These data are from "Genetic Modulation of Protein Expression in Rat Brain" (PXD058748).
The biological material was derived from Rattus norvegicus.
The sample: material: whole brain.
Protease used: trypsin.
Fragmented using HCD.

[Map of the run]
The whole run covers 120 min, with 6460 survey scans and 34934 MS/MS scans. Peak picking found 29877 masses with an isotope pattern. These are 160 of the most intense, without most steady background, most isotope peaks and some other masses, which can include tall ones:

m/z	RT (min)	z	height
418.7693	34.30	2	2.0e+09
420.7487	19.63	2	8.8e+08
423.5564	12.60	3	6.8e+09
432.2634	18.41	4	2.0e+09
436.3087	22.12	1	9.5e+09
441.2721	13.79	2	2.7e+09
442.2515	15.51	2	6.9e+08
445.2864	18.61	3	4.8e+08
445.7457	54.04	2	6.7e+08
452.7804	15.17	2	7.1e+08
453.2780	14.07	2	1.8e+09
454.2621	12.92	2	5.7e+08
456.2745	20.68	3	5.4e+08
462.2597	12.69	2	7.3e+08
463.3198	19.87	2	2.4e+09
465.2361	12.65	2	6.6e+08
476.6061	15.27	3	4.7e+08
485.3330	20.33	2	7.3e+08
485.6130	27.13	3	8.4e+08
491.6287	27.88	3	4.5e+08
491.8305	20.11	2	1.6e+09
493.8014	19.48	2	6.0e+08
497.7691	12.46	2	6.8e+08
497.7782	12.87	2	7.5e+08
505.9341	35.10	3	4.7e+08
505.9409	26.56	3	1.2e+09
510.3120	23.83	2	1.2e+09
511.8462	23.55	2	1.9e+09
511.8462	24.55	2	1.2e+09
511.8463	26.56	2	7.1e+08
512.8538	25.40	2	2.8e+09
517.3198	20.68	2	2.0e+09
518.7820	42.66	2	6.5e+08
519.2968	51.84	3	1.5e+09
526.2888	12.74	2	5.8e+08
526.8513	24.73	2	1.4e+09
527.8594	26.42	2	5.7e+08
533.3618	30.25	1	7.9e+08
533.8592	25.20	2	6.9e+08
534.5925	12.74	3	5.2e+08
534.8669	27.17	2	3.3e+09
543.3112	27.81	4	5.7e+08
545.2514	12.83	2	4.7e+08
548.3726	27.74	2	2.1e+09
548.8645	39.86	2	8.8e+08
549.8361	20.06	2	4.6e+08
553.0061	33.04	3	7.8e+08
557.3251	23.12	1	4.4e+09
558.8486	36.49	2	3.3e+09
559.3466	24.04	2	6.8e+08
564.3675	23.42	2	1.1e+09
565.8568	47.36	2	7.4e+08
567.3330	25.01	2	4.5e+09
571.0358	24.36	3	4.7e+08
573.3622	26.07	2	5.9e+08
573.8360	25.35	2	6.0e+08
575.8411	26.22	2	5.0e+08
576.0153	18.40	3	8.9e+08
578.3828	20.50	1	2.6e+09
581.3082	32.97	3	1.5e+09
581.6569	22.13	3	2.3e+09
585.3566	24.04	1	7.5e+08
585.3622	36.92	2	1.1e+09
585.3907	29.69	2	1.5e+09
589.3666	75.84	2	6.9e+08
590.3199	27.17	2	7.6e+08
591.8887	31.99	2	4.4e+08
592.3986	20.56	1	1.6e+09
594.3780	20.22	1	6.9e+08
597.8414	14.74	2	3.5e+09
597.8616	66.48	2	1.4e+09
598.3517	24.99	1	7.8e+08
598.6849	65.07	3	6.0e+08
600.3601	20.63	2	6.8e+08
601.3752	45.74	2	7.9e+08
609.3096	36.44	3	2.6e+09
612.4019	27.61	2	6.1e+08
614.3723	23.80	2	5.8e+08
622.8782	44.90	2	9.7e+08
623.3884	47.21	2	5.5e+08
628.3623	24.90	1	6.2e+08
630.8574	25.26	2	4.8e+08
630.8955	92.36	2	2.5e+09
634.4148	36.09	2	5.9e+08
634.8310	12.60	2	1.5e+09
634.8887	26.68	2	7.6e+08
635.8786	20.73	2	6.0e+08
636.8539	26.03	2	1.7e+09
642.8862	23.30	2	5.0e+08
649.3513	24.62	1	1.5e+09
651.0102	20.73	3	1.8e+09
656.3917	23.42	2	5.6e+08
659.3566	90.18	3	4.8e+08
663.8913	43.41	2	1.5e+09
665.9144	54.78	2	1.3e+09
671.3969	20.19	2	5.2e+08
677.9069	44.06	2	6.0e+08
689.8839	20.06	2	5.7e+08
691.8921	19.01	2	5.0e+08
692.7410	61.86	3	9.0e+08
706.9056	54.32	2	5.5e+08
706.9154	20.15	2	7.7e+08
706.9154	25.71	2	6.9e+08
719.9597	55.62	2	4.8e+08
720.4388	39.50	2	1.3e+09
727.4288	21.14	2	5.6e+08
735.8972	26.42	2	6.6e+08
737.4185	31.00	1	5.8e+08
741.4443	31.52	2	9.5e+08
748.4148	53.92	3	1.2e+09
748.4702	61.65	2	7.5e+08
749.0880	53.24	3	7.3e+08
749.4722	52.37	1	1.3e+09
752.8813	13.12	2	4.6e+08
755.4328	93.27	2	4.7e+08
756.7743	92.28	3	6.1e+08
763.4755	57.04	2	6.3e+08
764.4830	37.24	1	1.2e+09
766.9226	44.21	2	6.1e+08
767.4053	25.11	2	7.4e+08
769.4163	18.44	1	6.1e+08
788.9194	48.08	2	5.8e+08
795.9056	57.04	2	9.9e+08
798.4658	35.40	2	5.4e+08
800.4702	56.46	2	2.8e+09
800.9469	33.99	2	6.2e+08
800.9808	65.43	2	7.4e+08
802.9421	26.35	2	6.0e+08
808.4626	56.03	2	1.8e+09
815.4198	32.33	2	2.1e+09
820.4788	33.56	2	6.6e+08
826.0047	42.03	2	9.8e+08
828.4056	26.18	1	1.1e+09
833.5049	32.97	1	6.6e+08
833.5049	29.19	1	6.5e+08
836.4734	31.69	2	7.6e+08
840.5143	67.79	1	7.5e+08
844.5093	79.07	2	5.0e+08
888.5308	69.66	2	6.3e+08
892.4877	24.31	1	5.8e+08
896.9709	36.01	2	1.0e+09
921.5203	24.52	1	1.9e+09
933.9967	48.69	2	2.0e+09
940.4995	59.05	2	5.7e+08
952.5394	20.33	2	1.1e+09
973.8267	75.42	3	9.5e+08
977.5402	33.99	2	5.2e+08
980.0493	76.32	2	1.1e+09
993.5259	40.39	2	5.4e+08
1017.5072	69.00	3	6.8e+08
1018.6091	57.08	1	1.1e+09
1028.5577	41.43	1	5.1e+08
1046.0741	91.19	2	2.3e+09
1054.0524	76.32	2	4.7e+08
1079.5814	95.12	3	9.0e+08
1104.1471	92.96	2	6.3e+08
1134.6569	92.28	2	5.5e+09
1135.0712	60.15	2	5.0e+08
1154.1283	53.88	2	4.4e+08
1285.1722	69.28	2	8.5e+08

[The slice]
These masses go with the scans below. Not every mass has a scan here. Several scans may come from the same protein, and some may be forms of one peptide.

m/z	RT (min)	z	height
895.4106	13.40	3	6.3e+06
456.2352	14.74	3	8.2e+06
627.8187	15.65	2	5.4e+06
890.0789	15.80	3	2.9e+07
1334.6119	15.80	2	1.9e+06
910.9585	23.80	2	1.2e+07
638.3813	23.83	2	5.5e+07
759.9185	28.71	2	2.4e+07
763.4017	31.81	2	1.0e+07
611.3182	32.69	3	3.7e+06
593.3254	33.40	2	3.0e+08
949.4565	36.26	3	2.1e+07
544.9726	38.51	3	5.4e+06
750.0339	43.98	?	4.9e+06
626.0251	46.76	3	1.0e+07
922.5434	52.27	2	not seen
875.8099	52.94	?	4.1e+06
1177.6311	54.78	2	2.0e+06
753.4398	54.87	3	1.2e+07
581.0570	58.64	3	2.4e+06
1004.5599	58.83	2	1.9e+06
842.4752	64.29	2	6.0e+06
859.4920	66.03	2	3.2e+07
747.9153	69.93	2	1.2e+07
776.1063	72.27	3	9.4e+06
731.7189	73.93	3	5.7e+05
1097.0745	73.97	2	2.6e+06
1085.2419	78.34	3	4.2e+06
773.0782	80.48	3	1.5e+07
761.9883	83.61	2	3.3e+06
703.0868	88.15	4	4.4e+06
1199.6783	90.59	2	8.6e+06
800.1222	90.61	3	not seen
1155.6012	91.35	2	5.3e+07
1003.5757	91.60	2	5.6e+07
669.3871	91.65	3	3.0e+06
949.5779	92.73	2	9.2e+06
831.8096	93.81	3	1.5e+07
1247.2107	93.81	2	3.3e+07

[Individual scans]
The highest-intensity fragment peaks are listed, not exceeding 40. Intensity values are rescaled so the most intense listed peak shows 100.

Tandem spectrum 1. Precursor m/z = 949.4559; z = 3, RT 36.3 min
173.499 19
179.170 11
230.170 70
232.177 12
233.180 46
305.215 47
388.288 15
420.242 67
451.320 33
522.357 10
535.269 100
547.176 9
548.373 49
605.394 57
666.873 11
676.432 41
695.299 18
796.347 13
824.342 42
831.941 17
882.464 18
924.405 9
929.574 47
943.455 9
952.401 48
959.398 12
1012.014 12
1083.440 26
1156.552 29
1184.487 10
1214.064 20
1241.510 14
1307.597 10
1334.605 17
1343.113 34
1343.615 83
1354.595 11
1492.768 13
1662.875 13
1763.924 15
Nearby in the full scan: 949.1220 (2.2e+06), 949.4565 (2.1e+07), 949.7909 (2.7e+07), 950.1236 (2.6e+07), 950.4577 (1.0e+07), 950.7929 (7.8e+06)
Suggested sequence: (tmtpro)-DDC(cam)EQMTGLC(cam)SC(cam)RPGVAGPK(tmtpro)
Confidence in the match: almost certain
Fragment assignments:
y1: 451.320
y2: 548.373
y3: 605.394
y4: 676.432
y7: 929.574
y10^2: 666.873
y11: 1492.768
y13: 1662.875
y13^2: 831.941
y14: 1763.924
y14^2: 882.464
y16^2: 1012.014
y18^2: 1156.552
y19^2: 1214.064
b1: 420.242
b2: 535.269
b3: 695.299
b4: 824.342
b5: 952.401
b6: 1083.440
b7: 1184.487
b8: 1241.510
b9: 1354.595
b13^2: 959.398
a4: 796.347
a5: 924.405
prec-H2O^3: 943.455
cleaved tag: 305.215

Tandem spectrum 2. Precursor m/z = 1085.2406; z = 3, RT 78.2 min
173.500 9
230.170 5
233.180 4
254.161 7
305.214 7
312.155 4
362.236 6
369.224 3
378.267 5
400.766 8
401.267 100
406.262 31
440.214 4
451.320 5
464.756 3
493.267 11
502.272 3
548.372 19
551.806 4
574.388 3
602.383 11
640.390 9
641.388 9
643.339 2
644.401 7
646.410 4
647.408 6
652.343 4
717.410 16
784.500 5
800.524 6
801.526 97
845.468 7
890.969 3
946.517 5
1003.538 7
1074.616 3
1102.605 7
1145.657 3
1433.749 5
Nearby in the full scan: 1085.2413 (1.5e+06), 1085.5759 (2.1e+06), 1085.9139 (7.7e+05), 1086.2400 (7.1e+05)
Suggested sequence: (tmtpro)-TPVDQTGVSGGVASFIC(cam)QATGDPRPK(tmtpro)
Confidence in the match: almost certain
Fragment assignments:
y1: 451.320
y2: 548.372
y4: 801.526
y4^2: 401.267
y7: 1074.616
y8: 1145.657
y10: 1433.749
y13^2: 890.969
b1: 406.262
b3: 602.383
b4: 717.410
b5: 845.468
b6: 946.517
b7: 1003.538
b8: 1102.605
y4-NH3: 784.500
a1: 378.267
a3: 574.388
PR internal: 254.161
PVD internal: 312.155
PVDQ internal: 440.214
cleaved tag: 305.214

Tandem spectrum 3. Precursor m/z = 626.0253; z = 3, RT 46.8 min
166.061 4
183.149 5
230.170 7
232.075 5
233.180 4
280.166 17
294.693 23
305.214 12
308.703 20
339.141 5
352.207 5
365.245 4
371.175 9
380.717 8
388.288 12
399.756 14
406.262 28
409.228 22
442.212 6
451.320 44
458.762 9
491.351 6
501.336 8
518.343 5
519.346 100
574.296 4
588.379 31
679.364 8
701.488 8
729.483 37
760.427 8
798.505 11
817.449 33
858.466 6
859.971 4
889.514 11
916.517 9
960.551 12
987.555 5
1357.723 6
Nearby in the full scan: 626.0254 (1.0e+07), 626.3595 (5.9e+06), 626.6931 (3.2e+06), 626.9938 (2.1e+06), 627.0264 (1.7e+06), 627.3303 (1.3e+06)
Suggested sequence: (tmtpro)-TLPLC(cam)AVGGDHK(tmtpro)
Confidence in the match: almost certain
Fragment assignments:
y1: 451.320
y2: 588.379
y2^2: 294.693
y3^2: 352.207
y4: 760.427
y4^2: 380.717
y5: 817.449
y5^2: 409.228
y6: 916.517
y6^2: 458.762
y7: 987.555
y8^2: 574.296
y10: 1357.723
y10^2: 679.364
b1: 406.262
b2: 519.346
b4: 729.483
b5: 889.514
b6: 960.551
b2-H2O: 501.336
a2: 491.351
a4: 701.488
C(cam)A internal: 232.075
PLC(cam) internal: 371.175
PLC(cam)A internal: 442.212
cleaved tag: 305.214

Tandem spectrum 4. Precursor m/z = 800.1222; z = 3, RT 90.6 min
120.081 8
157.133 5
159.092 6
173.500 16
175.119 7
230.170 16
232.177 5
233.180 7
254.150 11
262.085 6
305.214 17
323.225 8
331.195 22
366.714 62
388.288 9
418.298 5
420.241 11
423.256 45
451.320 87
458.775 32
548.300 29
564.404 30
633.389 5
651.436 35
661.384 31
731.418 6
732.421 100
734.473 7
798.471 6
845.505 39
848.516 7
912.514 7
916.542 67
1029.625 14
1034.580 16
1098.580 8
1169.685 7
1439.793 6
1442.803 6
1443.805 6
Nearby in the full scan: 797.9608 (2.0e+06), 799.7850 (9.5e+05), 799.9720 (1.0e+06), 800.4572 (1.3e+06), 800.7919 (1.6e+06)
Suggested sequence: (tmtpro)-DQLALAIGTLGENM(ox)SLK(tmtpro)
Confidence in the match: almost certain
Fragment assignments:
y1: 451.320
y2: 564.404
y3: 651.436
y4: 798.471
y5: 912.514
y7: 1098.580
b1: 420.241
b2: 548.300
b3: 661.384
b4: 732.421
b5: 845.505
b6: 916.542
b7: 1029.625
y4-CH4SO: 734.473
y5-CH4SO: 848.516
y7-CH4SO: 1034.580
b9-H2O: 1169.685
a3: 633.389
NM(ox) internal: 262.085
cleaved tag: 305.214

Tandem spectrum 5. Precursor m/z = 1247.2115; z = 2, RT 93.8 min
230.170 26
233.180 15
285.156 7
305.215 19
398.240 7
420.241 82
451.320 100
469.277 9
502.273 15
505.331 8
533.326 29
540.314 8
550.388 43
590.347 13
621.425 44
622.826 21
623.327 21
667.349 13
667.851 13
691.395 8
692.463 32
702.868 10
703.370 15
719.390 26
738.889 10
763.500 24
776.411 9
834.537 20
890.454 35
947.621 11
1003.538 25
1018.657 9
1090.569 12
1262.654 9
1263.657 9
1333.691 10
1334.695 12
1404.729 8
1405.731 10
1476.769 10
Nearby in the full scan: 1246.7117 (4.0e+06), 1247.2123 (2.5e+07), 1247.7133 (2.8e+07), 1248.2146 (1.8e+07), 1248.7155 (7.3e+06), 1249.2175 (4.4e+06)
Suggested sequence: (tmtpro)-DIGEGNLSTAAAAALAAAAVK(tmtpro)
Confidence in the match: almost certain
Fragment assignments:
y1: 451.320
y2: 550.388
y3: 621.425
y4: 692.463
y5: 763.500
y6: 834.537
y7: 947.621
y8: 1018.657
b1: 420.241
b2: 533.326
b3: 590.347
b4: 719.390
b5: 776.411
b6: 890.454
b7: 1003.538
b8: 1090.569
b10: 1262.654
b11: 1333.691
b12: 1404.729
a2: 505.331
a4: 691.395
GNL internal: 285.156
cleaved tag: 305.215
b10 isotope: 1263.657
b11 isotope: 1334.695
b12 isotope: 1405.731

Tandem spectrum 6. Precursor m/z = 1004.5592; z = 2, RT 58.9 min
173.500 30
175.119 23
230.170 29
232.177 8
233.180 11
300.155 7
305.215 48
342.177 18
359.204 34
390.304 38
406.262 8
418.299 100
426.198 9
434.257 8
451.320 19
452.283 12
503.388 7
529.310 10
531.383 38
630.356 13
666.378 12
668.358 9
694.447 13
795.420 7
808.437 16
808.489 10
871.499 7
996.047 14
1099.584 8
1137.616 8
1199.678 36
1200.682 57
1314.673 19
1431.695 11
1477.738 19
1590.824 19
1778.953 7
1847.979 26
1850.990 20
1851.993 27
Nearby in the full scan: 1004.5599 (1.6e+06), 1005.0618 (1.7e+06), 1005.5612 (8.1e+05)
Suggested sequence: (tmtpro)-LIYNTNNLQTGIPSR
Confidence in the match: almost certain
Fragment assignments:
y1: 175.119
y3: 359.204
y5: 529.310
y6: 630.356
y8: 871.499
y10: 1099.584
y12: 1314.673
y13: 1477.738
y14: 1590.824
b1: 418.299
b2: 531.383
b3: 694.447
b4: 808.489
b7: 1137.616
y3-NH3: 342.177
a1: 390.304
a2: 503.388
prec-NH3^2: 996.047
cleaved tag: 305.215

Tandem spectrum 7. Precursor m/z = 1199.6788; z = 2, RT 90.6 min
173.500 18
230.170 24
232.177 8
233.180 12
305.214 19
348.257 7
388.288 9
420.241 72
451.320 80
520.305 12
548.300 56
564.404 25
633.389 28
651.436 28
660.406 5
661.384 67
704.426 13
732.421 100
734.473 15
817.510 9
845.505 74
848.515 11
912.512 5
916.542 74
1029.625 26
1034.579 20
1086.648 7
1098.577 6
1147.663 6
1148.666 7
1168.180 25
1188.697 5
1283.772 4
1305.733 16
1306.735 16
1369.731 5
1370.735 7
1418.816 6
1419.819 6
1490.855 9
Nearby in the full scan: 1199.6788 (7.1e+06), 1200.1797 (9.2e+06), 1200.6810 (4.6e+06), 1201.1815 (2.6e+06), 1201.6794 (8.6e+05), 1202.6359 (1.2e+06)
Same neutral mass as scan 4, in a different charge state and at about the same time. The peaks in common include scan 4's b5, b6, b7, y1, y2, y3, y5 and y7.
Suggested sequence: (tmtpro)-DQLALAIGTLGENM(ox)SLK(tmtpro)
Confidence in the match: almost certain
Fragment assignments:
y1: 451.320
y2: 564.404
y3: 651.436
y5: 912.512
y7: 1098.577
y10: 1369.731
b1: 420.241
b2: 548.300
b3: 661.384
b4: 732.421
b5: 845.505
b6: 916.542
b7: 1029.625
b8: 1086.648
y4-CH4SO: 734.473
y5-CH4SO: 848.515
y7-CH4SO: 1034.579
y8-CH4SO: 1147.663
y10-CH4SO: 1305.733
y11-CH4SO: 1418.816
a2: 520.305
a3: 633.389
a4: 704.426
a5: 817.510
cleaved tag: 305.214
y8-CH4SO isotope: 1148.666
y10-CH4SO isotope: 1306.735
y10 isotope: 1370.735
y11-CH4SO isotope: 1419.819

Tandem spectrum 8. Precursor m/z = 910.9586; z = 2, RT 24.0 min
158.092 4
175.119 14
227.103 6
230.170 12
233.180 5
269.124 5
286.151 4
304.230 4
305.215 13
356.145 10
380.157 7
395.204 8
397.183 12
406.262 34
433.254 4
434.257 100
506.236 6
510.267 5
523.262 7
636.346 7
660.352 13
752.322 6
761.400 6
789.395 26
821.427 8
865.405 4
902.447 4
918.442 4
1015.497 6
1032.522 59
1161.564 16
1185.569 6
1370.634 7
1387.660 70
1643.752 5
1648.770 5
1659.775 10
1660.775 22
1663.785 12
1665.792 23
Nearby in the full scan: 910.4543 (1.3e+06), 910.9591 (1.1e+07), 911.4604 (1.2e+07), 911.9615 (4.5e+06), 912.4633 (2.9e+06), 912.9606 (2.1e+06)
Suggested sequence: (tmtpro)-EPEEPNGQIQGYR
Confidence in the match: almost certain
Fragment assignments:
y1: 175.119
y3: 395.204
y4: 523.262
y5: 636.346
y7: 821.427
y9: 1032.522
y10: 1161.564
y12: 1387.660
b1: 434.257
b3: 660.352
b4: 789.395
b8: 1185.569
y1-NH3: 158.092
y4-NH3: 506.236
y8-NH3: 918.442
y9-NH3: 1015.497
y12-NH3: 1370.634
a1: 406.262
a4: 761.400
prec-NH3^2: 902.447
PE internal: 227.103
PNG internal: 269.124
PEE internal: 356.145
PNGQ internal: 397.183
PNGQI internal: 510.267
cleaved tag: 305.215

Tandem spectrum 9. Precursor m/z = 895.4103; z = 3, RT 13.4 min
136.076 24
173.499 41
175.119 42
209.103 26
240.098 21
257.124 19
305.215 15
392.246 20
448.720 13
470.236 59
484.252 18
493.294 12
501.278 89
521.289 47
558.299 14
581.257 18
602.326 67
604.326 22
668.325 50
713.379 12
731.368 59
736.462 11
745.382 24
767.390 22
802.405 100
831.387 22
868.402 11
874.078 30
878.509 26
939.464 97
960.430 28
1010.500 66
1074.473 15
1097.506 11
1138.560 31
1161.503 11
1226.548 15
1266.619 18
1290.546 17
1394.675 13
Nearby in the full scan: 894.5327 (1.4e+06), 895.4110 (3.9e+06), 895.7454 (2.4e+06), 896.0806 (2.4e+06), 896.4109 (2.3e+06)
Suggested sequence: (tmtpro)-SEM(ox)YENSEQQQAHAETPTQR
Confidence in the match: almost certain
Fragment assignments:
y1: 175.119
y4: 501.278
y5: 602.326
y6: 731.368
y7: 802.405
y8: 939.464
y8^2: 470.236
y9: 1010.500
y10: 1138.560
y11: 1266.619
y12: 1394.675
b1: 392.246
b2: 521.289
b3: 668.325
b4: 831.387
b5: 960.430
b6: 1074.473
b7: 1161.503
b8: 1290.546
y4-NH3: 484.252
b3-CH4SO: 604.326
b4-CH4SO: 767.390
b7-CH4SO: 1097.506
b8-CH4SO: 1226.548
a2: 493.294
prec-CH4SO^3: 874.078
AH internal: 209.103
QQ internal: 257.124
imm. Y: 136.076
cleaved tag: 305.215

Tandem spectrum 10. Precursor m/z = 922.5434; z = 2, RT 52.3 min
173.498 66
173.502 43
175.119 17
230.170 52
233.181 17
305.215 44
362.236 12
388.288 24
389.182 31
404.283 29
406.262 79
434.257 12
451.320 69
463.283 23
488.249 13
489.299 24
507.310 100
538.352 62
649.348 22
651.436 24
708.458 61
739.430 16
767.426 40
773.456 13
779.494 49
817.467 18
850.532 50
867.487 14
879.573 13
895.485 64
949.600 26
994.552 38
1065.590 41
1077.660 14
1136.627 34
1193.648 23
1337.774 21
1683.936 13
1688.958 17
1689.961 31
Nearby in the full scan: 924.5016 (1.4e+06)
Suggested sequence: (tmtpro)-TTPYQVAAGISK(tmtpro)
Confidence in the match: almost certain
Fragment assignments:
y1: 451.320
y2: 538.352
y3: 651.436
y4: 708.458
y5: 779.494
y6: 850.532
y7: 949.600
y8: 1077.660
y10: 1337.774
b1: 406.262
b2: 507.310
b4: 767.426
b5: 895.485
b6: 994.552
b7: 1065.590
b8: 1136.627
b9: 1193.648
b2-H2O: 489.299
a4: 739.430
a5: 867.487
PYQ internal: 389.182
PYQV internal: 488.249
cleaved tag: 305.215

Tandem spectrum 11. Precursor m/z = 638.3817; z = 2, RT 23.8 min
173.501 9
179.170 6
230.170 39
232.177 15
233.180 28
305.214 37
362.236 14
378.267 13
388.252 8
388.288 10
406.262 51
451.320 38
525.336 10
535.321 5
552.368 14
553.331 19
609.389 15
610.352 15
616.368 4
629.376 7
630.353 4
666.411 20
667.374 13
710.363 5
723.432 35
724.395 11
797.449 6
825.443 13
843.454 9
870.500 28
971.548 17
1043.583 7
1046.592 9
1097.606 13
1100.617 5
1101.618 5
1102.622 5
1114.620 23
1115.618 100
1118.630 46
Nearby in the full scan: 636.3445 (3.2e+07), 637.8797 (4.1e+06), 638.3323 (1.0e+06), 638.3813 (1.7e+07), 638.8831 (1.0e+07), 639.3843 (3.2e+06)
Suggested sequence: (tmtpro)-TFGGGTK(tmtpro)
Confidence in the match: almost certain
Fragment assignments:
y1: 451.320
y2: 552.368
y3: 609.389
y4: 666.411
y5: 723.432
y6: 870.500
b1: 406.262
b2: 553.331
b3: 610.352
b4: 667.374
b5: 724.395
b6: 825.443
b2-H2O: 535.321
a1: 378.267
a2: 525.336
a6: 797.449
prec-H2O^2: 629.376
cleaved tag: 305.214

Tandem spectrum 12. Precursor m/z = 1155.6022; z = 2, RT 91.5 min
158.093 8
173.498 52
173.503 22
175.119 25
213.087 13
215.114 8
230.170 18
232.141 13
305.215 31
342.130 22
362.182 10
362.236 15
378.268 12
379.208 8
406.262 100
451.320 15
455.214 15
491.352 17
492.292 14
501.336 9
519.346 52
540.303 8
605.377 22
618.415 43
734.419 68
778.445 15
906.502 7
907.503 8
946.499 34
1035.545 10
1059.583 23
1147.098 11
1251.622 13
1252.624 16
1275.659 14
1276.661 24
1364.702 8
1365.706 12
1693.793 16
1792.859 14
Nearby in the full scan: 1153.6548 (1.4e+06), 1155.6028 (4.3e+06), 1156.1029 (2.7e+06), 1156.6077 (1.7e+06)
Suggested sequence: (tmtpro)-TIVC(cam)QESELPDELLFGR
Confidence in the match: almost certain
Fragment assignments:
y1: 175.119
y2: 232.141
y3: 379.208
y4: 492.292
y5: 605.377
y6: 734.419
y8: 946.499
y9: 1059.583
y11: 1275.659
b1: 406.262
b2: 519.346
b3: 618.415
b4: 778.445
b5: 906.502
b6: 1035.545
b8: 1251.622
b9: 1364.702
y1-NH3: 158.093
y2-NH3: 215.114
y3-NH3: 362.182
b2-H2O: 501.336
a1: 378.268
a2: 491.352
prec-NH3^2: 1147.098
PD internal: 213.087
PDE internal: 342.130
ELPD internal: 455.214
cleaved tag: 305.215
b5 isotope: 907.503
b8 isotope: 1252.624
b9 isotope: 1365.706

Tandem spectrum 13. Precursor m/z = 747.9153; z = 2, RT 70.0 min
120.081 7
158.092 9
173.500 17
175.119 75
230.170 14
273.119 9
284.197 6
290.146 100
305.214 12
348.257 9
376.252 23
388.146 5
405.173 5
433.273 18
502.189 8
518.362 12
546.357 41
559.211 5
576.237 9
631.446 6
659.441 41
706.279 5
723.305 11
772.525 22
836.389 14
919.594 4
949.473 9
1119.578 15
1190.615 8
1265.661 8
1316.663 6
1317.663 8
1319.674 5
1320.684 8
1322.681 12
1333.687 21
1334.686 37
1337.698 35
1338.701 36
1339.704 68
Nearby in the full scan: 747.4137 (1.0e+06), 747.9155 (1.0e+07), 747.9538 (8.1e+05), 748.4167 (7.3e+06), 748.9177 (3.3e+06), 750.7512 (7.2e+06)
Suggested sequence: (tmtpro)-AGLILFGNDDR
Confidence in the match: almost certain
Fragment assignments:
y1: 175.119
y2: 290.146
y3: 405.173
y5: 576.237
y6: 723.305
y7: 836.389
y8: 949.473
y10: 1119.578
b1: 376.252
b2: 433.273
b3: 546.357
b4: 659.441
b5: 772.525
b6: 919.594
y1-NH3: 158.092
y2-NH3: 273.119
y3-NH3: 388.146
y4-NH3: 502.189
y5-NH3: 559.211
y6-NH3: 706.279
a1: 348.257
a3: 518.362
a4: 631.446
GLI internal: 284.197
imm. F: 120.081
cleaved tag: 305.214

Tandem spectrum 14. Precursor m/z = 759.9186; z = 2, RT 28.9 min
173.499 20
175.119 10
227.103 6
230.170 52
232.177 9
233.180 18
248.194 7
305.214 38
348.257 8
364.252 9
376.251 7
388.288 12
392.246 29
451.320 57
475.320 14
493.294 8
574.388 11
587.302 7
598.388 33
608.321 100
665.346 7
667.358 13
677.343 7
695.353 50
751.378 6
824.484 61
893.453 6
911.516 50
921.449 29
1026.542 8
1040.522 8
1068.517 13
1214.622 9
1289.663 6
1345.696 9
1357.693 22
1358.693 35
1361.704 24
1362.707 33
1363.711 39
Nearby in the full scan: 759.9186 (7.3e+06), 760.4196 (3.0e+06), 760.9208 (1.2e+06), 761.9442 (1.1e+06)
Suggested sequence: (tmtpro)-STDSPEFK(tmtpro)
Confidence in the match: almost certain
Fragment assignments:
y1: 451.320
y2: 598.388
y4: 824.484
y5: 911.516
y6: 1026.542
b1: 392.246
b2: 493.294
b3: 608.321
b4: 695.353
b6: 921.449
b7: 1068.517
b4-H2O: 677.343
a1: 364.252
a4: 667.358
a6: 893.453
a7: 1040.522
PE internal: 227.103
cleaved tag: 305.214

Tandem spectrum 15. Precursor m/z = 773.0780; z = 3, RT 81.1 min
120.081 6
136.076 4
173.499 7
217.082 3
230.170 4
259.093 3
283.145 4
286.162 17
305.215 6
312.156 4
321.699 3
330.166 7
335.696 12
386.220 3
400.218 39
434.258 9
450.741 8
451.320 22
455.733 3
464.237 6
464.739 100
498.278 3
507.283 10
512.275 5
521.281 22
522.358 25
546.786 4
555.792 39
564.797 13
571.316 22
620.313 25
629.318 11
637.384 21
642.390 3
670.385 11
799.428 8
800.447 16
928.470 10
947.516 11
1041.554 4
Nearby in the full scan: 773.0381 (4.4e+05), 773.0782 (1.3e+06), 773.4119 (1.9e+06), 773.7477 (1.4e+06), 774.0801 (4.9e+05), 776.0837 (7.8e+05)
Suggested sequence: (tmtpro)-EHVEEISELFYDAK(tmtpro)
Confidence in the match: almost certain
Fragment assignments:
y1: 451.320
y2: 522.358
y3: 637.384
y4: 800.447
y5: 947.516
b1: 434.258
b2: 571.316
b2^2: 286.162
b3: 670.385
b3^2: 335.696
b4: 799.428
b4^2: 400.218
b5: 928.470
b5^2: 464.739
b6: 1041.554
b6^2: 521.281
b7^2: 564.797
b8^2: 629.318
b5-H2O^2: 455.733
b6-H2O^2: 512.275
b7-H2O^2: 555.792
b8-H2O^2: 620.313
a3: 642.390
SE internal: 217.082
EE internal: 259.093
EIS-H2O internal: 312.156
EIS internal: 330.166
imm. F: 120.081
imm. Y: 136.076
cleaved tag: 305.215

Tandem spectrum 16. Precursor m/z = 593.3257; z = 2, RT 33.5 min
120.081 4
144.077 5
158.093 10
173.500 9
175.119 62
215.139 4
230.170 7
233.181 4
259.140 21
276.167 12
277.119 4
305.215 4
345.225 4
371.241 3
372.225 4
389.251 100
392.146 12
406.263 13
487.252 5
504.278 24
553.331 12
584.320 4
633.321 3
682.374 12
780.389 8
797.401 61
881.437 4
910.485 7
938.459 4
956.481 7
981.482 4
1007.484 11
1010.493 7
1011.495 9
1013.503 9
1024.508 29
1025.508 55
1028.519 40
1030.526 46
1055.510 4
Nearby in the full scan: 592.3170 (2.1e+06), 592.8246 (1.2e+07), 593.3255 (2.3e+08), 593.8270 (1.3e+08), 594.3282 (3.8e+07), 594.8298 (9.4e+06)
Suggested sequence: (tmtpro)-TFEDITR
Confidence in the match: almost certain
Fragment assignments:
y1: 175.119
y2: 276.167
y3: 389.251
y4: 504.278
y5: 633.321
y6: 780.389
b1: 406.263
b2: 553.331
b3: 682.374
b4: 797.401
b5: 910.485
y1-NH3: 158.093
y2-NH3: 259.140
y3-H2O: 371.241
y3-NH3: 372.225
y4-NH3: 487.252
prec-H2O^2: 584.320
IT internal: 215.139
FE internal: 277.119
FED internal: 392.146
imm. F: 120.081
cleaved tag: 305.215

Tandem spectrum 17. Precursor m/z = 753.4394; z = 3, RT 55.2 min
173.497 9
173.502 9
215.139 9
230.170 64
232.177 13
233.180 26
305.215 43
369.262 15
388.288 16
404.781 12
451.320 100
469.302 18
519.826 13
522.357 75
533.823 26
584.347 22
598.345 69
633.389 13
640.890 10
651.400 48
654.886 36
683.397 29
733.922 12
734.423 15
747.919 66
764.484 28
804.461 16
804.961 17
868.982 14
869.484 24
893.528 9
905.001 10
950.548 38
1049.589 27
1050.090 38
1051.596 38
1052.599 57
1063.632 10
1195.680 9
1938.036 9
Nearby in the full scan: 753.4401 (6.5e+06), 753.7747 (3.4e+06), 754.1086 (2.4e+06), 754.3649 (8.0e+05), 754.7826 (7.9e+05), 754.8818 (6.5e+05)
Suggested sequence: (tmtpro)-K(tmtpro)AEEELGELEAK(tmtpro)
Confidence in the match: almost certain
Fragment assignments:
y1: 451.320
y2: 522.357
y3: 651.400
y4: 764.484
y5: 893.528
y6: 950.548
y7: 1063.632
b1^2: 369.262
b2^2: 404.781
b3^2: 469.302
b4^2: 533.823
b5: 1195.680
b5^2: 598.345
b6^2: 654.886
b7^2: 683.397
b8^2: 747.919
b9^2: 804.461
b10^2: 868.982
y3-H2O: 633.389
cleaved tag: 305.215
b9^2 isotope: 804.961
b10^2 isotope: 869.484

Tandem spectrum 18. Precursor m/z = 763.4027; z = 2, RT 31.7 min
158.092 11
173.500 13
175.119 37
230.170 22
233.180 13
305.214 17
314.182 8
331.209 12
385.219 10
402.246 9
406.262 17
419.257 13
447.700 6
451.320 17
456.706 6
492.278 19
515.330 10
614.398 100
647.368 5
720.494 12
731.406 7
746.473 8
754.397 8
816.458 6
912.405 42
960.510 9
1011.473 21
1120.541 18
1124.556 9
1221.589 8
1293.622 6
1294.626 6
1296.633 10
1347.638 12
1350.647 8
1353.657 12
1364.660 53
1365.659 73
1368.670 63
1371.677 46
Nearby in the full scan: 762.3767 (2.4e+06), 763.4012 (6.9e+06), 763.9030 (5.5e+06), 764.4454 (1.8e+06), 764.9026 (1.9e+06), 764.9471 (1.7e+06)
Suggested sequence: (tmtpro)-TC(cam)GSSDVLAGVR
Confidence in the match: almost certain
Fragment assignments:
y1: 175.119
y3: 331.209
y4: 402.246
y5: 515.330
y6: 614.398
y8: 816.458
y10: 960.510
y11: 1120.541
b1: 406.262
b6: 912.405
b7: 1011.473
b8: 1124.556
y1-NH3: 158.092
y3-NH3: 314.182
y4-NH3: 385.219
prec-H2O^2: 754.397
cleaved tag: 305.214

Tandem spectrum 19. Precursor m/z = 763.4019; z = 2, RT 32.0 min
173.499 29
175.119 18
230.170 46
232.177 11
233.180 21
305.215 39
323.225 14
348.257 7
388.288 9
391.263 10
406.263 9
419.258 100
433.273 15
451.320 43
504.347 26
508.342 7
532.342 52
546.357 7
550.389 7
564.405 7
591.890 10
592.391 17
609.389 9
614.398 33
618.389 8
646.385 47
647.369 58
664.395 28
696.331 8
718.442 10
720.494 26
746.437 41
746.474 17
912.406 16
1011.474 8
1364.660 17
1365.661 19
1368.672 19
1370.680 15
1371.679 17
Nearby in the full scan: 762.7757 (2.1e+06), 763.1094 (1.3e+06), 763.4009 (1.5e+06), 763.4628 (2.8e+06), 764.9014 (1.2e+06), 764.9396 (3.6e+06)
Same precursor as scan 18 and at about the same time. The peaks in common include that scan's b1, b6, b7, y1 and y6.
Suggested sequence: (tmtpro)-TC(cam)GSSDVLAGVR
Confidence in the match: highly likely
Fragment assignments:
y1: 175.119
y6: 614.398
b1: 406.263
b6: 912.406
b7: 1011.474
cleaved tag: 305.215

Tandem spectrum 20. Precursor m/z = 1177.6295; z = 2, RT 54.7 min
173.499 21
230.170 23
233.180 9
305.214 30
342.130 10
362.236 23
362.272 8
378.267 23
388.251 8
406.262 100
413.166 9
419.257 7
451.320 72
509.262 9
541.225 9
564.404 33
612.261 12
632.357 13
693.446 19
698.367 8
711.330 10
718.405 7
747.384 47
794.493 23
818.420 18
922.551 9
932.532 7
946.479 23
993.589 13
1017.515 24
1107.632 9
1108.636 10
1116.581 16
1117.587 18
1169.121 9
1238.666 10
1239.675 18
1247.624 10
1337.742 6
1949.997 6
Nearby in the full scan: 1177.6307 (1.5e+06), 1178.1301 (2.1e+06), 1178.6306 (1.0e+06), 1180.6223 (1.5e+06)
Suggested sequence: (tmtpro)-TPEDAQAVMNAQTEIK(tmtpro)
Confidence in the match: almost certain
Fragment assignments:
y1: 451.320
y2: 564.404
y3: 693.446
y4: 794.493
y5: 922.551
y6: 993.589
y7: 1107.632
y8: 1238.666
y9: 1337.742
b1: 406.262
b3: 632.357
b4: 747.384
b5: 818.420
b6: 946.479
b7: 1017.515
b8: 1116.581
b9: 1247.624
a1: 378.267
prec-NH3^2: 1169.121
PED internal: 342.130
PEDA internal: 413.166
PEDAQ internal: 541.225
PEDAQA internal: 612.261
cleaved tag: 305.214
y7 isotope: 1108.636
b8 isotope: 1117.587

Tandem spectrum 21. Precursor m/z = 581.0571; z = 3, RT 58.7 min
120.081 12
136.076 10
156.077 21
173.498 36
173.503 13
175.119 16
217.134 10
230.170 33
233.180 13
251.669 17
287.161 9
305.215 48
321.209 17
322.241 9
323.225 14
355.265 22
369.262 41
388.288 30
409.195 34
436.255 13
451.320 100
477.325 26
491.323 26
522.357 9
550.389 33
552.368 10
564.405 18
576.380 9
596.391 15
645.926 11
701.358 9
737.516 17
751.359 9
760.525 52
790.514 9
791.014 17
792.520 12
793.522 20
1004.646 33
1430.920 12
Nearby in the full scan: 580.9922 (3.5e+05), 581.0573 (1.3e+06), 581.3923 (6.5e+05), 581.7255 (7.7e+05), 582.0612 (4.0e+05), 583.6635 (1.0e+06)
Suggested sequence: (tmtpro)-K(tmtpro)PFPLVK(tmtpro)
Confidence in the match: about even
Fragment assignments:
y1: 451.320
y2: 550.389
y4: 760.525
y6: 1004.646
b1: 737.516
b1^2: 369.262
b3^2: 491.323
b5^2: 596.391
b6^2: 645.926
imm. F: 120.081
cleaved tag: 305.215

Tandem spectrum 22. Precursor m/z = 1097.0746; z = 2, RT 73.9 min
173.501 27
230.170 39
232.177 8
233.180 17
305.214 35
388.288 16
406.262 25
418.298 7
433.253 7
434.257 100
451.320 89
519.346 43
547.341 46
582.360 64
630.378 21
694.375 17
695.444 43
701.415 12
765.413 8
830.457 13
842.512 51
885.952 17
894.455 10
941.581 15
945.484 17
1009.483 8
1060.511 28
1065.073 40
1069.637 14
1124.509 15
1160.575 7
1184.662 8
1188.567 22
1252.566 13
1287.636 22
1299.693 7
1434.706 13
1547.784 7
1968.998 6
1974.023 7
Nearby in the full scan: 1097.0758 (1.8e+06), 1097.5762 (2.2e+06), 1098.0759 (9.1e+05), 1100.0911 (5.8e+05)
Suggested sequence: (tmtpro)-EIM(ox)AEDDQVFLMK(tmtpro)
Confidence in the match: almost certain
Fragment assignments:
y1: 451.320
y2: 582.360
y3: 695.444
y4: 842.512
y5: 941.581
y6: 1069.637
y7: 1184.662
y8: 1299.693
b1: 434.257
b2: 547.341
b3: 694.375
b4: 765.413
b5: 894.455
b6: 1009.483
b7: 1124.509
b8: 1252.566
b3-CH4SO: 630.378
b4-CH4SO: 701.415
b5-CH4SO: 830.457
b6-CH4SO: 945.484
b7-CH4SO: 1060.511
b8-CH4SO: 1188.567
b9-CH4SO: 1287.636
b10-CH4SO: 1434.706
b11-CH4SO: 1547.784
a1: 406.262
a2: 519.346
prec-CH4SO^2: 1065.073
cleaved tag: 305.214

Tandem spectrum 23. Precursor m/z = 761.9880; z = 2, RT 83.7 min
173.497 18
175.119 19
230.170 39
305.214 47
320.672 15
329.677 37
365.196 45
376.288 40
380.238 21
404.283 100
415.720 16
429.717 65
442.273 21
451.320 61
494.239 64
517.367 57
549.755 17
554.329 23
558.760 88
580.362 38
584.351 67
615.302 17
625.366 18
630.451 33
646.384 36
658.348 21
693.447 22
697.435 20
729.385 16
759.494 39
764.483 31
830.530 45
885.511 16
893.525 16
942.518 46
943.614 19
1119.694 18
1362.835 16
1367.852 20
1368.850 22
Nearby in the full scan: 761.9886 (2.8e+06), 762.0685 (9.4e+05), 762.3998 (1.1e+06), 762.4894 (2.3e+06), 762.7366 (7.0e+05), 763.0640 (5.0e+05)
Suggested sequence: (tmtpro)-VLLEAIEK(tmtpro)
Confidence in the match: almost certain
Fragment assignments:
y1: 451.320
y2: 580.362
y3: 693.447
y4: 764.483
y5: 893.525
y7: 1119.694
b1: 404.283
b2: 517.367
b3: 630.451
b4: 759.494
b5: 830.530
b6: 943.614
a1: 376.288
cleaved tag: 305.214

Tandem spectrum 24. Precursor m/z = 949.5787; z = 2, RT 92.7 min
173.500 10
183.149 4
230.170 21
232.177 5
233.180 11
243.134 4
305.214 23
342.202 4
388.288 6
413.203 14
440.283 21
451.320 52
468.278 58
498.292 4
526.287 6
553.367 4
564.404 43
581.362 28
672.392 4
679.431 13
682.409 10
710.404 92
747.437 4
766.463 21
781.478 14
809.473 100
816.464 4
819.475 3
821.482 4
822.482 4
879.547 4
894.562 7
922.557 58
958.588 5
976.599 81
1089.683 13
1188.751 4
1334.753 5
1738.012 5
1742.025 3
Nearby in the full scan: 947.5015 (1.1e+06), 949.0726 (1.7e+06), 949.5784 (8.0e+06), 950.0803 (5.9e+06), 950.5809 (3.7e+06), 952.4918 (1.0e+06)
Suggested sequence: (tmtpro)-YLEVIPLSDIK(tmtpro)
Confidence in the match: almost certain
Fragment assignments:
y1: 451.320
y2: 564.404
y3: 679.431
y4: 766.463
y5: 879.547
y6: 976.599
y7: 1089.683
y8: 1188.751
b1: 468.278
b2: 581.362
b3: 710.404
b4: 809.473
b5: 922.557
b9: 1334.753
y6-H2O: 958.588
a2: 553.367
a3: 682.409
a4: 781.478
a5: 894.562
LE internal: 243.134
LEV internal: 342.202
PLSD internal: 413.203
PLSDI internal: 526.287
cleaved tag: 305.214

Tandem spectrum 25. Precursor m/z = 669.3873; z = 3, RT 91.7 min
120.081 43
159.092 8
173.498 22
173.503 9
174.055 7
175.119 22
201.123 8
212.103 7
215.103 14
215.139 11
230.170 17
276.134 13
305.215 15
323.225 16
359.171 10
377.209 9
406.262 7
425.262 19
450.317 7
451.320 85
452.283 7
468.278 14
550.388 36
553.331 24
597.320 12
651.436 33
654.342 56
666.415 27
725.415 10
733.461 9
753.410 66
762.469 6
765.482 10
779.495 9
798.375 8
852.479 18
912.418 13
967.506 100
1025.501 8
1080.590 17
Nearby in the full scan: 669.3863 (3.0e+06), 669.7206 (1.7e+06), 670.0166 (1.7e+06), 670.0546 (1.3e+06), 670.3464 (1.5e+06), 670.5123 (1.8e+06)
Suggested sequence: (tmtpro)-YEGVVDIFQTVK(tmtpro)
Confidence in the match: almost certain
Fragment assignments:
y1: 451.320
y2: 550.388
y3: 651.436
y4: 779.495
b1: 468.278
b2: 597.320
b3: 654.342
b4: 753.410
b5: 852.479
b6: 967.506
b7: 1080.590
y4-NH3: 762.469
a4: 725.415
TV internal: 201.123
VD internal: 215.103
FQ internal: 276.134
imm. F: 120.081
cleaved tag: 305.215

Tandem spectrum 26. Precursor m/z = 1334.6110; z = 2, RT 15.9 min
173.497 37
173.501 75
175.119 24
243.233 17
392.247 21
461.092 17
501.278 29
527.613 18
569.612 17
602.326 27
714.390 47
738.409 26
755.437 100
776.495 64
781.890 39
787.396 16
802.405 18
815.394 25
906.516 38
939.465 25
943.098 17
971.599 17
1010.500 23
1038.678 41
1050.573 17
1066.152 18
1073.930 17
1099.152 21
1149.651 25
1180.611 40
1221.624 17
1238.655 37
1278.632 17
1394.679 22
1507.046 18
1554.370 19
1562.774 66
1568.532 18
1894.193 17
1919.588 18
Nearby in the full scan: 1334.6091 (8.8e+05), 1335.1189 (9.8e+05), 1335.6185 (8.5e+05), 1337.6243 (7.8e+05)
Against scan 9, this peptide measures about 16.00 Da lighter. The peaks in common include scan 9's b1, y1, y4, y5, y7, y8, y9 and y12. Moved by the same mass: that scan's b4 to 815.394.
Suggested sequence: (tmtpro)-SEMYENSEQQQAHAETPTQR
Confidence in the match: highly likely
Fragment assignments:
y1: 175.119
y4: 501.278
y5: 602.326
y7: 802.405
y8: 939.465
y9: 1010.500
y12: 1394.679
b1: 392.247
b4: 815.394
a4: 787.396

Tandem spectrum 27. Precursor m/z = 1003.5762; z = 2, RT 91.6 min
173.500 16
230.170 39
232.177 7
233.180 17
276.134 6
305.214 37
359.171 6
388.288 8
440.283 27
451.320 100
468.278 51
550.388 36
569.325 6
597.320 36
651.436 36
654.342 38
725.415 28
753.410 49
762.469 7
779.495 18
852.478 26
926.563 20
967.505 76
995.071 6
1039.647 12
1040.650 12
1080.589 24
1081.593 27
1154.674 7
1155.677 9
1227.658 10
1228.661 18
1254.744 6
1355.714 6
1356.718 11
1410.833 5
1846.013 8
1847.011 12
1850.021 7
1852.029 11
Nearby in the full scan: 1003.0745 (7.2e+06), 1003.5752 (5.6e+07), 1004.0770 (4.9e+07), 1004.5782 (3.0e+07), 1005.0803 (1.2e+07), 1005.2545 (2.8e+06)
The same neutral mass as scan 25, at another charge and at about the same time. Recurring here: that scan's b4, b5, b6, b7, y1, y2, y3 and y4.
Suggested sequence: (tmtpro)-YEGVVDIFQTVK(tmtpro)
Confidence in the match: almost certain
Fragment assignments:
y1: 451.320
y2: 550.388
y3: 651.436
y4: 779.495
y5: 926.563
y6: 1039.647
y7: 1154.674
b1: 468.278
b2: 597.320
b3: 654.342
b4: 753.410
b5: 852.478
b6: 967.505
b7: 1080.589
b8: 1227.658
b9: 1355.714
y4-NH3: 762.469
a1: 440.283
a2: 569.325
a4: 725.415
prec-NH3^2: 995.071
FQ internal: 276.134
cleaved tag: 305.214
y6 isotope: 1040.650
b7 isotope: 1081.593
y7 isotope: 1155.677

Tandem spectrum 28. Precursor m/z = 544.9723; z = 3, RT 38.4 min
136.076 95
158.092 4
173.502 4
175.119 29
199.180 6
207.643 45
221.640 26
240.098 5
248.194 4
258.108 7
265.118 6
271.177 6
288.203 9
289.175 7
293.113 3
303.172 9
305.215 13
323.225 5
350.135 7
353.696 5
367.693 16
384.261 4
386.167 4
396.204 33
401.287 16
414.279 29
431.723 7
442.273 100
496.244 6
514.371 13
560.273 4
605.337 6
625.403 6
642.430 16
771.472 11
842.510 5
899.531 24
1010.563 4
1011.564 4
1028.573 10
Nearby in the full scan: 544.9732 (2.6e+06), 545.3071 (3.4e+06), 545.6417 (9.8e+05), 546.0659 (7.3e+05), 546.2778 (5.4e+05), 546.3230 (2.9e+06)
Suggested sequence: (tmtpro)-HYEGAEQILIR
Confidence in the match: almost certain
Fragment assignments:
y1: 175.119
y2: 288.203
y3: 401.287
y4: 514.371
y5: 642.430
y6: 771.472
y7: 842.510
y8: 899.531
y9: 1028.573
b1: 442.273
b1^2: 221.640
b2: 605.337
b2^2: 303.172
b3^2: 367.693
b4^2: 396.204
b5^2: 431.723
b6^2: 496.244
b7^2: 560.273
y1-NH3: 158.092
y2-NH3: 271.177
y3-NH3: 384.261
y5-NH3: 625.403
y9-H2O: 1010.563
a1: 414.279
EQ-H2O internal: 240.098
EQ internal: 258.108
YE-CO internal: 265.118
YE internal: 293.113
YEG internal: 350.135
GAEQ internal: 386.167
imm. Y: 136.076
cleaved tag: 305.215
y9-H2O isotope: 1011.564

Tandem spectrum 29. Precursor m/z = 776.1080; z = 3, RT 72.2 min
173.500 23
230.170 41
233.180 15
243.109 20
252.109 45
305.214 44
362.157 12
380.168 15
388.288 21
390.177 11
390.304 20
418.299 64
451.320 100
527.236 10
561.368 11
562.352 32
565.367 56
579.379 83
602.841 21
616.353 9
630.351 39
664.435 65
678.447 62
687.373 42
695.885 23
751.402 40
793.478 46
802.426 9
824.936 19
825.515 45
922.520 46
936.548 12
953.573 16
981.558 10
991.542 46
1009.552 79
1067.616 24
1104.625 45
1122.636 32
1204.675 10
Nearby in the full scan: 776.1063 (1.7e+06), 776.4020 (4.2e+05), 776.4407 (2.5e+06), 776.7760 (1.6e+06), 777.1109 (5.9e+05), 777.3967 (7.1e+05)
Suggested sequence: (tmtpro)-LFVEESIHNQFVQK(tmtpro)
Confidence in the match: almost certain
Fragment assignments:
y1: 451.320
y2: 579.379
y3: 678.447
y4: 825.515
y5: 953.573
y6: 1067.616
y7: 1204.675
y7^2: 602.841
b1: 418.299
b2: 565.367
b3: 664.435
b4: 793.478
b5: 922.520
b6: 1009.552
b7: 1122.636
b8^2: 630.351
b9^2: 687.373
b10^2: 751.402
b11^2: 824.936
y2-H2O: 561.368
y2-NH3: 562.352
y5-NH3: 936.548
b6-H2O: 991.542
b7-H2O: 1104.625
a1: 390.304
a6: 981.558
NQ internal: 243.109
HN internal: 252.109
HNQ internal: 380.168
NQF internal: 390.177
HNQF internal: 527.236
cleaved tag: 305.214

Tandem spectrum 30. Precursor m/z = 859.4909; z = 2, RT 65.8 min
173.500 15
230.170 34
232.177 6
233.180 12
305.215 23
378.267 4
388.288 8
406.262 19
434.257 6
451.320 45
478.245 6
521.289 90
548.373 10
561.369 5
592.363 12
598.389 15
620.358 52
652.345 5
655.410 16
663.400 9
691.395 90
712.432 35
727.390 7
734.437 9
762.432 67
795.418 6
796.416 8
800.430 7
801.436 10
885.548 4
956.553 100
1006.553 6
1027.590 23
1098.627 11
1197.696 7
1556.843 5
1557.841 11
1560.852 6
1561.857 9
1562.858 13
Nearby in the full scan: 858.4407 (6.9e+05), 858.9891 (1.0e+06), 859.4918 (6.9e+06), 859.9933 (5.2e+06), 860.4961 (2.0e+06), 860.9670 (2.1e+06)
Suggested sequence: (tmtpro)-TDVAAPFGGFK(tmtpro)
Confidence in the match: almost certain
Fragment assignments:
y1: 451.320
y2: 598.389
y3: 655.410
y4: 712.432
y6: 956.553
y7: 1027.590
y8: 1098.627
y9: 1197.696
b1: 406.262
b2: 521.289
b3: 620.358
b4: 691.395
b5: 762.432
b7: 1006.553
a1: 378.267
a3: 592.363
a4: 663.400
a5: 734.437
cleaved tag: 305.215

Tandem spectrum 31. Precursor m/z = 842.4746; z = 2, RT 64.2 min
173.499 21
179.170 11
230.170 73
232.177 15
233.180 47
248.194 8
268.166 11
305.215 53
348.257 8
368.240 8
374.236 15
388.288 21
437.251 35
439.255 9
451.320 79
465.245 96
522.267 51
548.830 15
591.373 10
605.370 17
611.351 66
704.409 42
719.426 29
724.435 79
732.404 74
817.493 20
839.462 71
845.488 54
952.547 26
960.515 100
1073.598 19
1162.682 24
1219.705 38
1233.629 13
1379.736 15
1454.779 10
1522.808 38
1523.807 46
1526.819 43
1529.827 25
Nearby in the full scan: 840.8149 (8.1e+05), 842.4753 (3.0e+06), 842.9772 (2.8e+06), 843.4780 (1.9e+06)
Suggested sequence: (tmtpro)-C(cam)GPLIDLC(cam)K(tmtpro)
Confidence in the match: almost certain
Fragment assignments:
y1: 451.320
y2: 611.351
y3: 724.435
y4: 839.462
y5: 952.547
y7: 1162.682
y8: 1219.705
b1: 465.245
b2: 522.267
b4: 732.404
b5: 845.488
b6: 960.515
b7: 1073.598
b8: 1233.629
a1: 437.251
a4: 704.409
a5: 817.493
GPL internal: 268.166
PLID internal: 439.255
cleaved tag: 305.215

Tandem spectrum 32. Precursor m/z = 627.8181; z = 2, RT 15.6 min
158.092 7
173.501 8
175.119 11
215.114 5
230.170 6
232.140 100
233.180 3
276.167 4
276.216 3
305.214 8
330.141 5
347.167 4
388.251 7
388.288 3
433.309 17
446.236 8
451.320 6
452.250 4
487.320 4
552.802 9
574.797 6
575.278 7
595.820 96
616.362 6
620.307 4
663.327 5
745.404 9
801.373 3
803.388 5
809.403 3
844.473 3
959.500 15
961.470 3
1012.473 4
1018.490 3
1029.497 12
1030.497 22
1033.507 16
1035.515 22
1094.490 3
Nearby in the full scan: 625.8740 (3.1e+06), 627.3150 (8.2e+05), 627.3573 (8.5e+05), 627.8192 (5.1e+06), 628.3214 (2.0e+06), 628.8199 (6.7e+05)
Suggested sequence: (tmtpro)-M(ox)VEEVDGR
Confidence in the match: almost certain
Fragment assignments:
y1: 175.119
y2: 232.140
y3: 347.167
y4: 446.236
y5: 575.278
y7: 803.388
b1: 452.250
b4: 809.403
y1-NH3: 158.092
y2-NH3: 215.114
y3-NH3: 330.141
b2-CH4SO: 487.320
b3-CH4SO: 616.362
b4-CH4SO: 745.404
b5-CH4SO: 844.473
b6-CH4SO: 959.500
prec-CH4SO^2: 595.820
cleaved tag: 305.214

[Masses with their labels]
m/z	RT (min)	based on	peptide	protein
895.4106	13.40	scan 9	(tmtpro)-SEM(ox)YENSEQQQAHAETPTQR	Rtn3
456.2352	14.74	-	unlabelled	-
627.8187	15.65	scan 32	(tmtpro)-M(ox)VEEVDGR	Ptprd
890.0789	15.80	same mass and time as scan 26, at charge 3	(tmtpro)-SEMYENSEQQQAHAETPTQR	Rtn3
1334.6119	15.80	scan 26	(tmtpro)-SEMYENSEQQQAHAETPTQR	Rtn3
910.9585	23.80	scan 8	(tmtpro)-EPEEPNGQIQGYR	Ptprd
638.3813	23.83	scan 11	(tmtpro)-TFGGGTK(tmtpro)	-
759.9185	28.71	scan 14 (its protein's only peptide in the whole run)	(tmtpro)-STDSPEFK(tmtpro)	Cc2d1a (rests on one peptide)
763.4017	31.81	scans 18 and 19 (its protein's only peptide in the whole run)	(tmtpro)-TC(cam)GSSDVLAGVR	Dgkq (rests on one peptide)
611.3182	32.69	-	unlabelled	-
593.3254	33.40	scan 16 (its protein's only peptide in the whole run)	(tmtpro)-TFEDITR	Slc2a3 (rests on one peptide)
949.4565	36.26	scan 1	(tmtpro)-DDC(cam)EQMTGLC(cam)SC(cam)RPGVAGPK(tmtpro)	Agrn
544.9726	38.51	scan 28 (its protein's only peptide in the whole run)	(tmtpro)-HYEGAEQILIR	Fcsk (rests on one peptide)
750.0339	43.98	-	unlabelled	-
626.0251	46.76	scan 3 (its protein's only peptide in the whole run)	(tmtpro)-TLPLC(cam)AVGGDHK(tmtpro)	Nup37 (rests on one peptide)
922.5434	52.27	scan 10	(tmtpro)-TTPYQVAAGISK(tmtpro)	Tars3
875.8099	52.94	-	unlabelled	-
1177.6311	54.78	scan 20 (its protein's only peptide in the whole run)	(tmtpro)-TPEDAQAVMNAQTEIK(tmtpro)	Larp7 (rests on one peptide)
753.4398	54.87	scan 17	(tmtpro)-K(tmtpro)AEEELGELEAK(tmtpro)	Smc3
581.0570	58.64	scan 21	(tmtpro)-K(tmtpro)PFPLVK(tmtpro) (uncertain)	-
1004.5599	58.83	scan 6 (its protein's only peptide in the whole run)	(tmtpro)-LIYNTNNLQTGIPSR	Ig-like domain-containing protein (A0ABK0LJ33) (rests on one peptide)
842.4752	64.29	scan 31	(tmtpro)-C(cam)GPLIDLC(cam)K(tmtpro)	Tars3
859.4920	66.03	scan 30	(tmtpro)-TDVAAPFGGFK(tmtpro)	Aldh1l1
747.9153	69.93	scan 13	(tmtpro)-AGLILFGNDDR	Aldh1l1
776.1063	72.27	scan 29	(tmtpro)-LFVEESIHNQFVQK(tmtpro)	Aldh1l1
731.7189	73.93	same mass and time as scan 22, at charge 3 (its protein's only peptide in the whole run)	(tmtpro)-EIM(ox)AEDDQVFLMK(tmtpro)	Dync1li1 (rests on one peptide)
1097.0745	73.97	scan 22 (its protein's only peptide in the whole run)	(tmtpro)-EIM(ox)AEDDQVFLMK(tmtpro)	Dync1li1 (rests on one peptide)
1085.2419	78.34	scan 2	(tmtpro)-TPVDQTGVSGGVASFIC(cam)QATGDPRPK(tmtpro)	Ptprd
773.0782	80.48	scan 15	(tmtpro)-EHVEEISELFYDAK(tmtpro)	Ruvbl1
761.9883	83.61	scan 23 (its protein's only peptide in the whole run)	(tmtpro)-VLLEAIEK(tmtpro)	Prpf39 (rests on one peptide)
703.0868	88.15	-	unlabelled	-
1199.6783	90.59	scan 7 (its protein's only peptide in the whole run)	(tmtpro)-DQLALAIGTLGENM(ox)SLK(tmtpro)	Tsfm (rests on one peptide)
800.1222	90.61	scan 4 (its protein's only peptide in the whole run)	(tmtpro)-DQLALAIGTLGENM(ox)SLK(tmtpro)	Tsfm (rests on one peptide)
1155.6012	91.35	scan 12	(tmtpro)-TIVC(cam)QESELPDELLFGR	RCG52346, isoform CRA_b (A6K128)
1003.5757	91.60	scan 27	(tmtpro)-YEGVVDIFQTVK(tmtpro)	Ptprd
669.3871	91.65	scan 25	(tmtpro)-YEGVVDIFQTVK(tmtpro)	Ptprd
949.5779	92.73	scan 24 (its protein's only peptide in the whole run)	(tmtpro)-YLEVIPLSDIK(tmtpro)	Macf1 (rests on one peptide)
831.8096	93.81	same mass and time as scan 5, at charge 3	(tmtpro)-DIGEGNLSTAAAAALAAAAVK(tmtpro)	Smarcc2
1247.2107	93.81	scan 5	(tmtpro)-DIGEGNLSTAAAAALAAAAVK(tmtpro)	Smarcc2

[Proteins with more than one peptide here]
- Scans 2, 8, 25, 27 and 32: 4 peptides of protein-tyrosine-phosphatase (Ptprd, A0ABK0LD14). These scans cover residues 36-61, 443-455, 1062-1069 and 1883-1894 of its 1929 residues.
- Scans 10 and 31: 2 peptides of threonine--tRNA ligase (Tars3, A0A8I6AAW1). These scans cover residues 167-178 and 321-329 of its 790 residues.
- Scans 13, 29 and 30: 3 peptides of Cytosolic 10-formyltetrahydrofolate dehydrogenase (Aldh1l1, P28037). These scans cover residues 275-285, 713-726 and 866-876 of its 902 residues.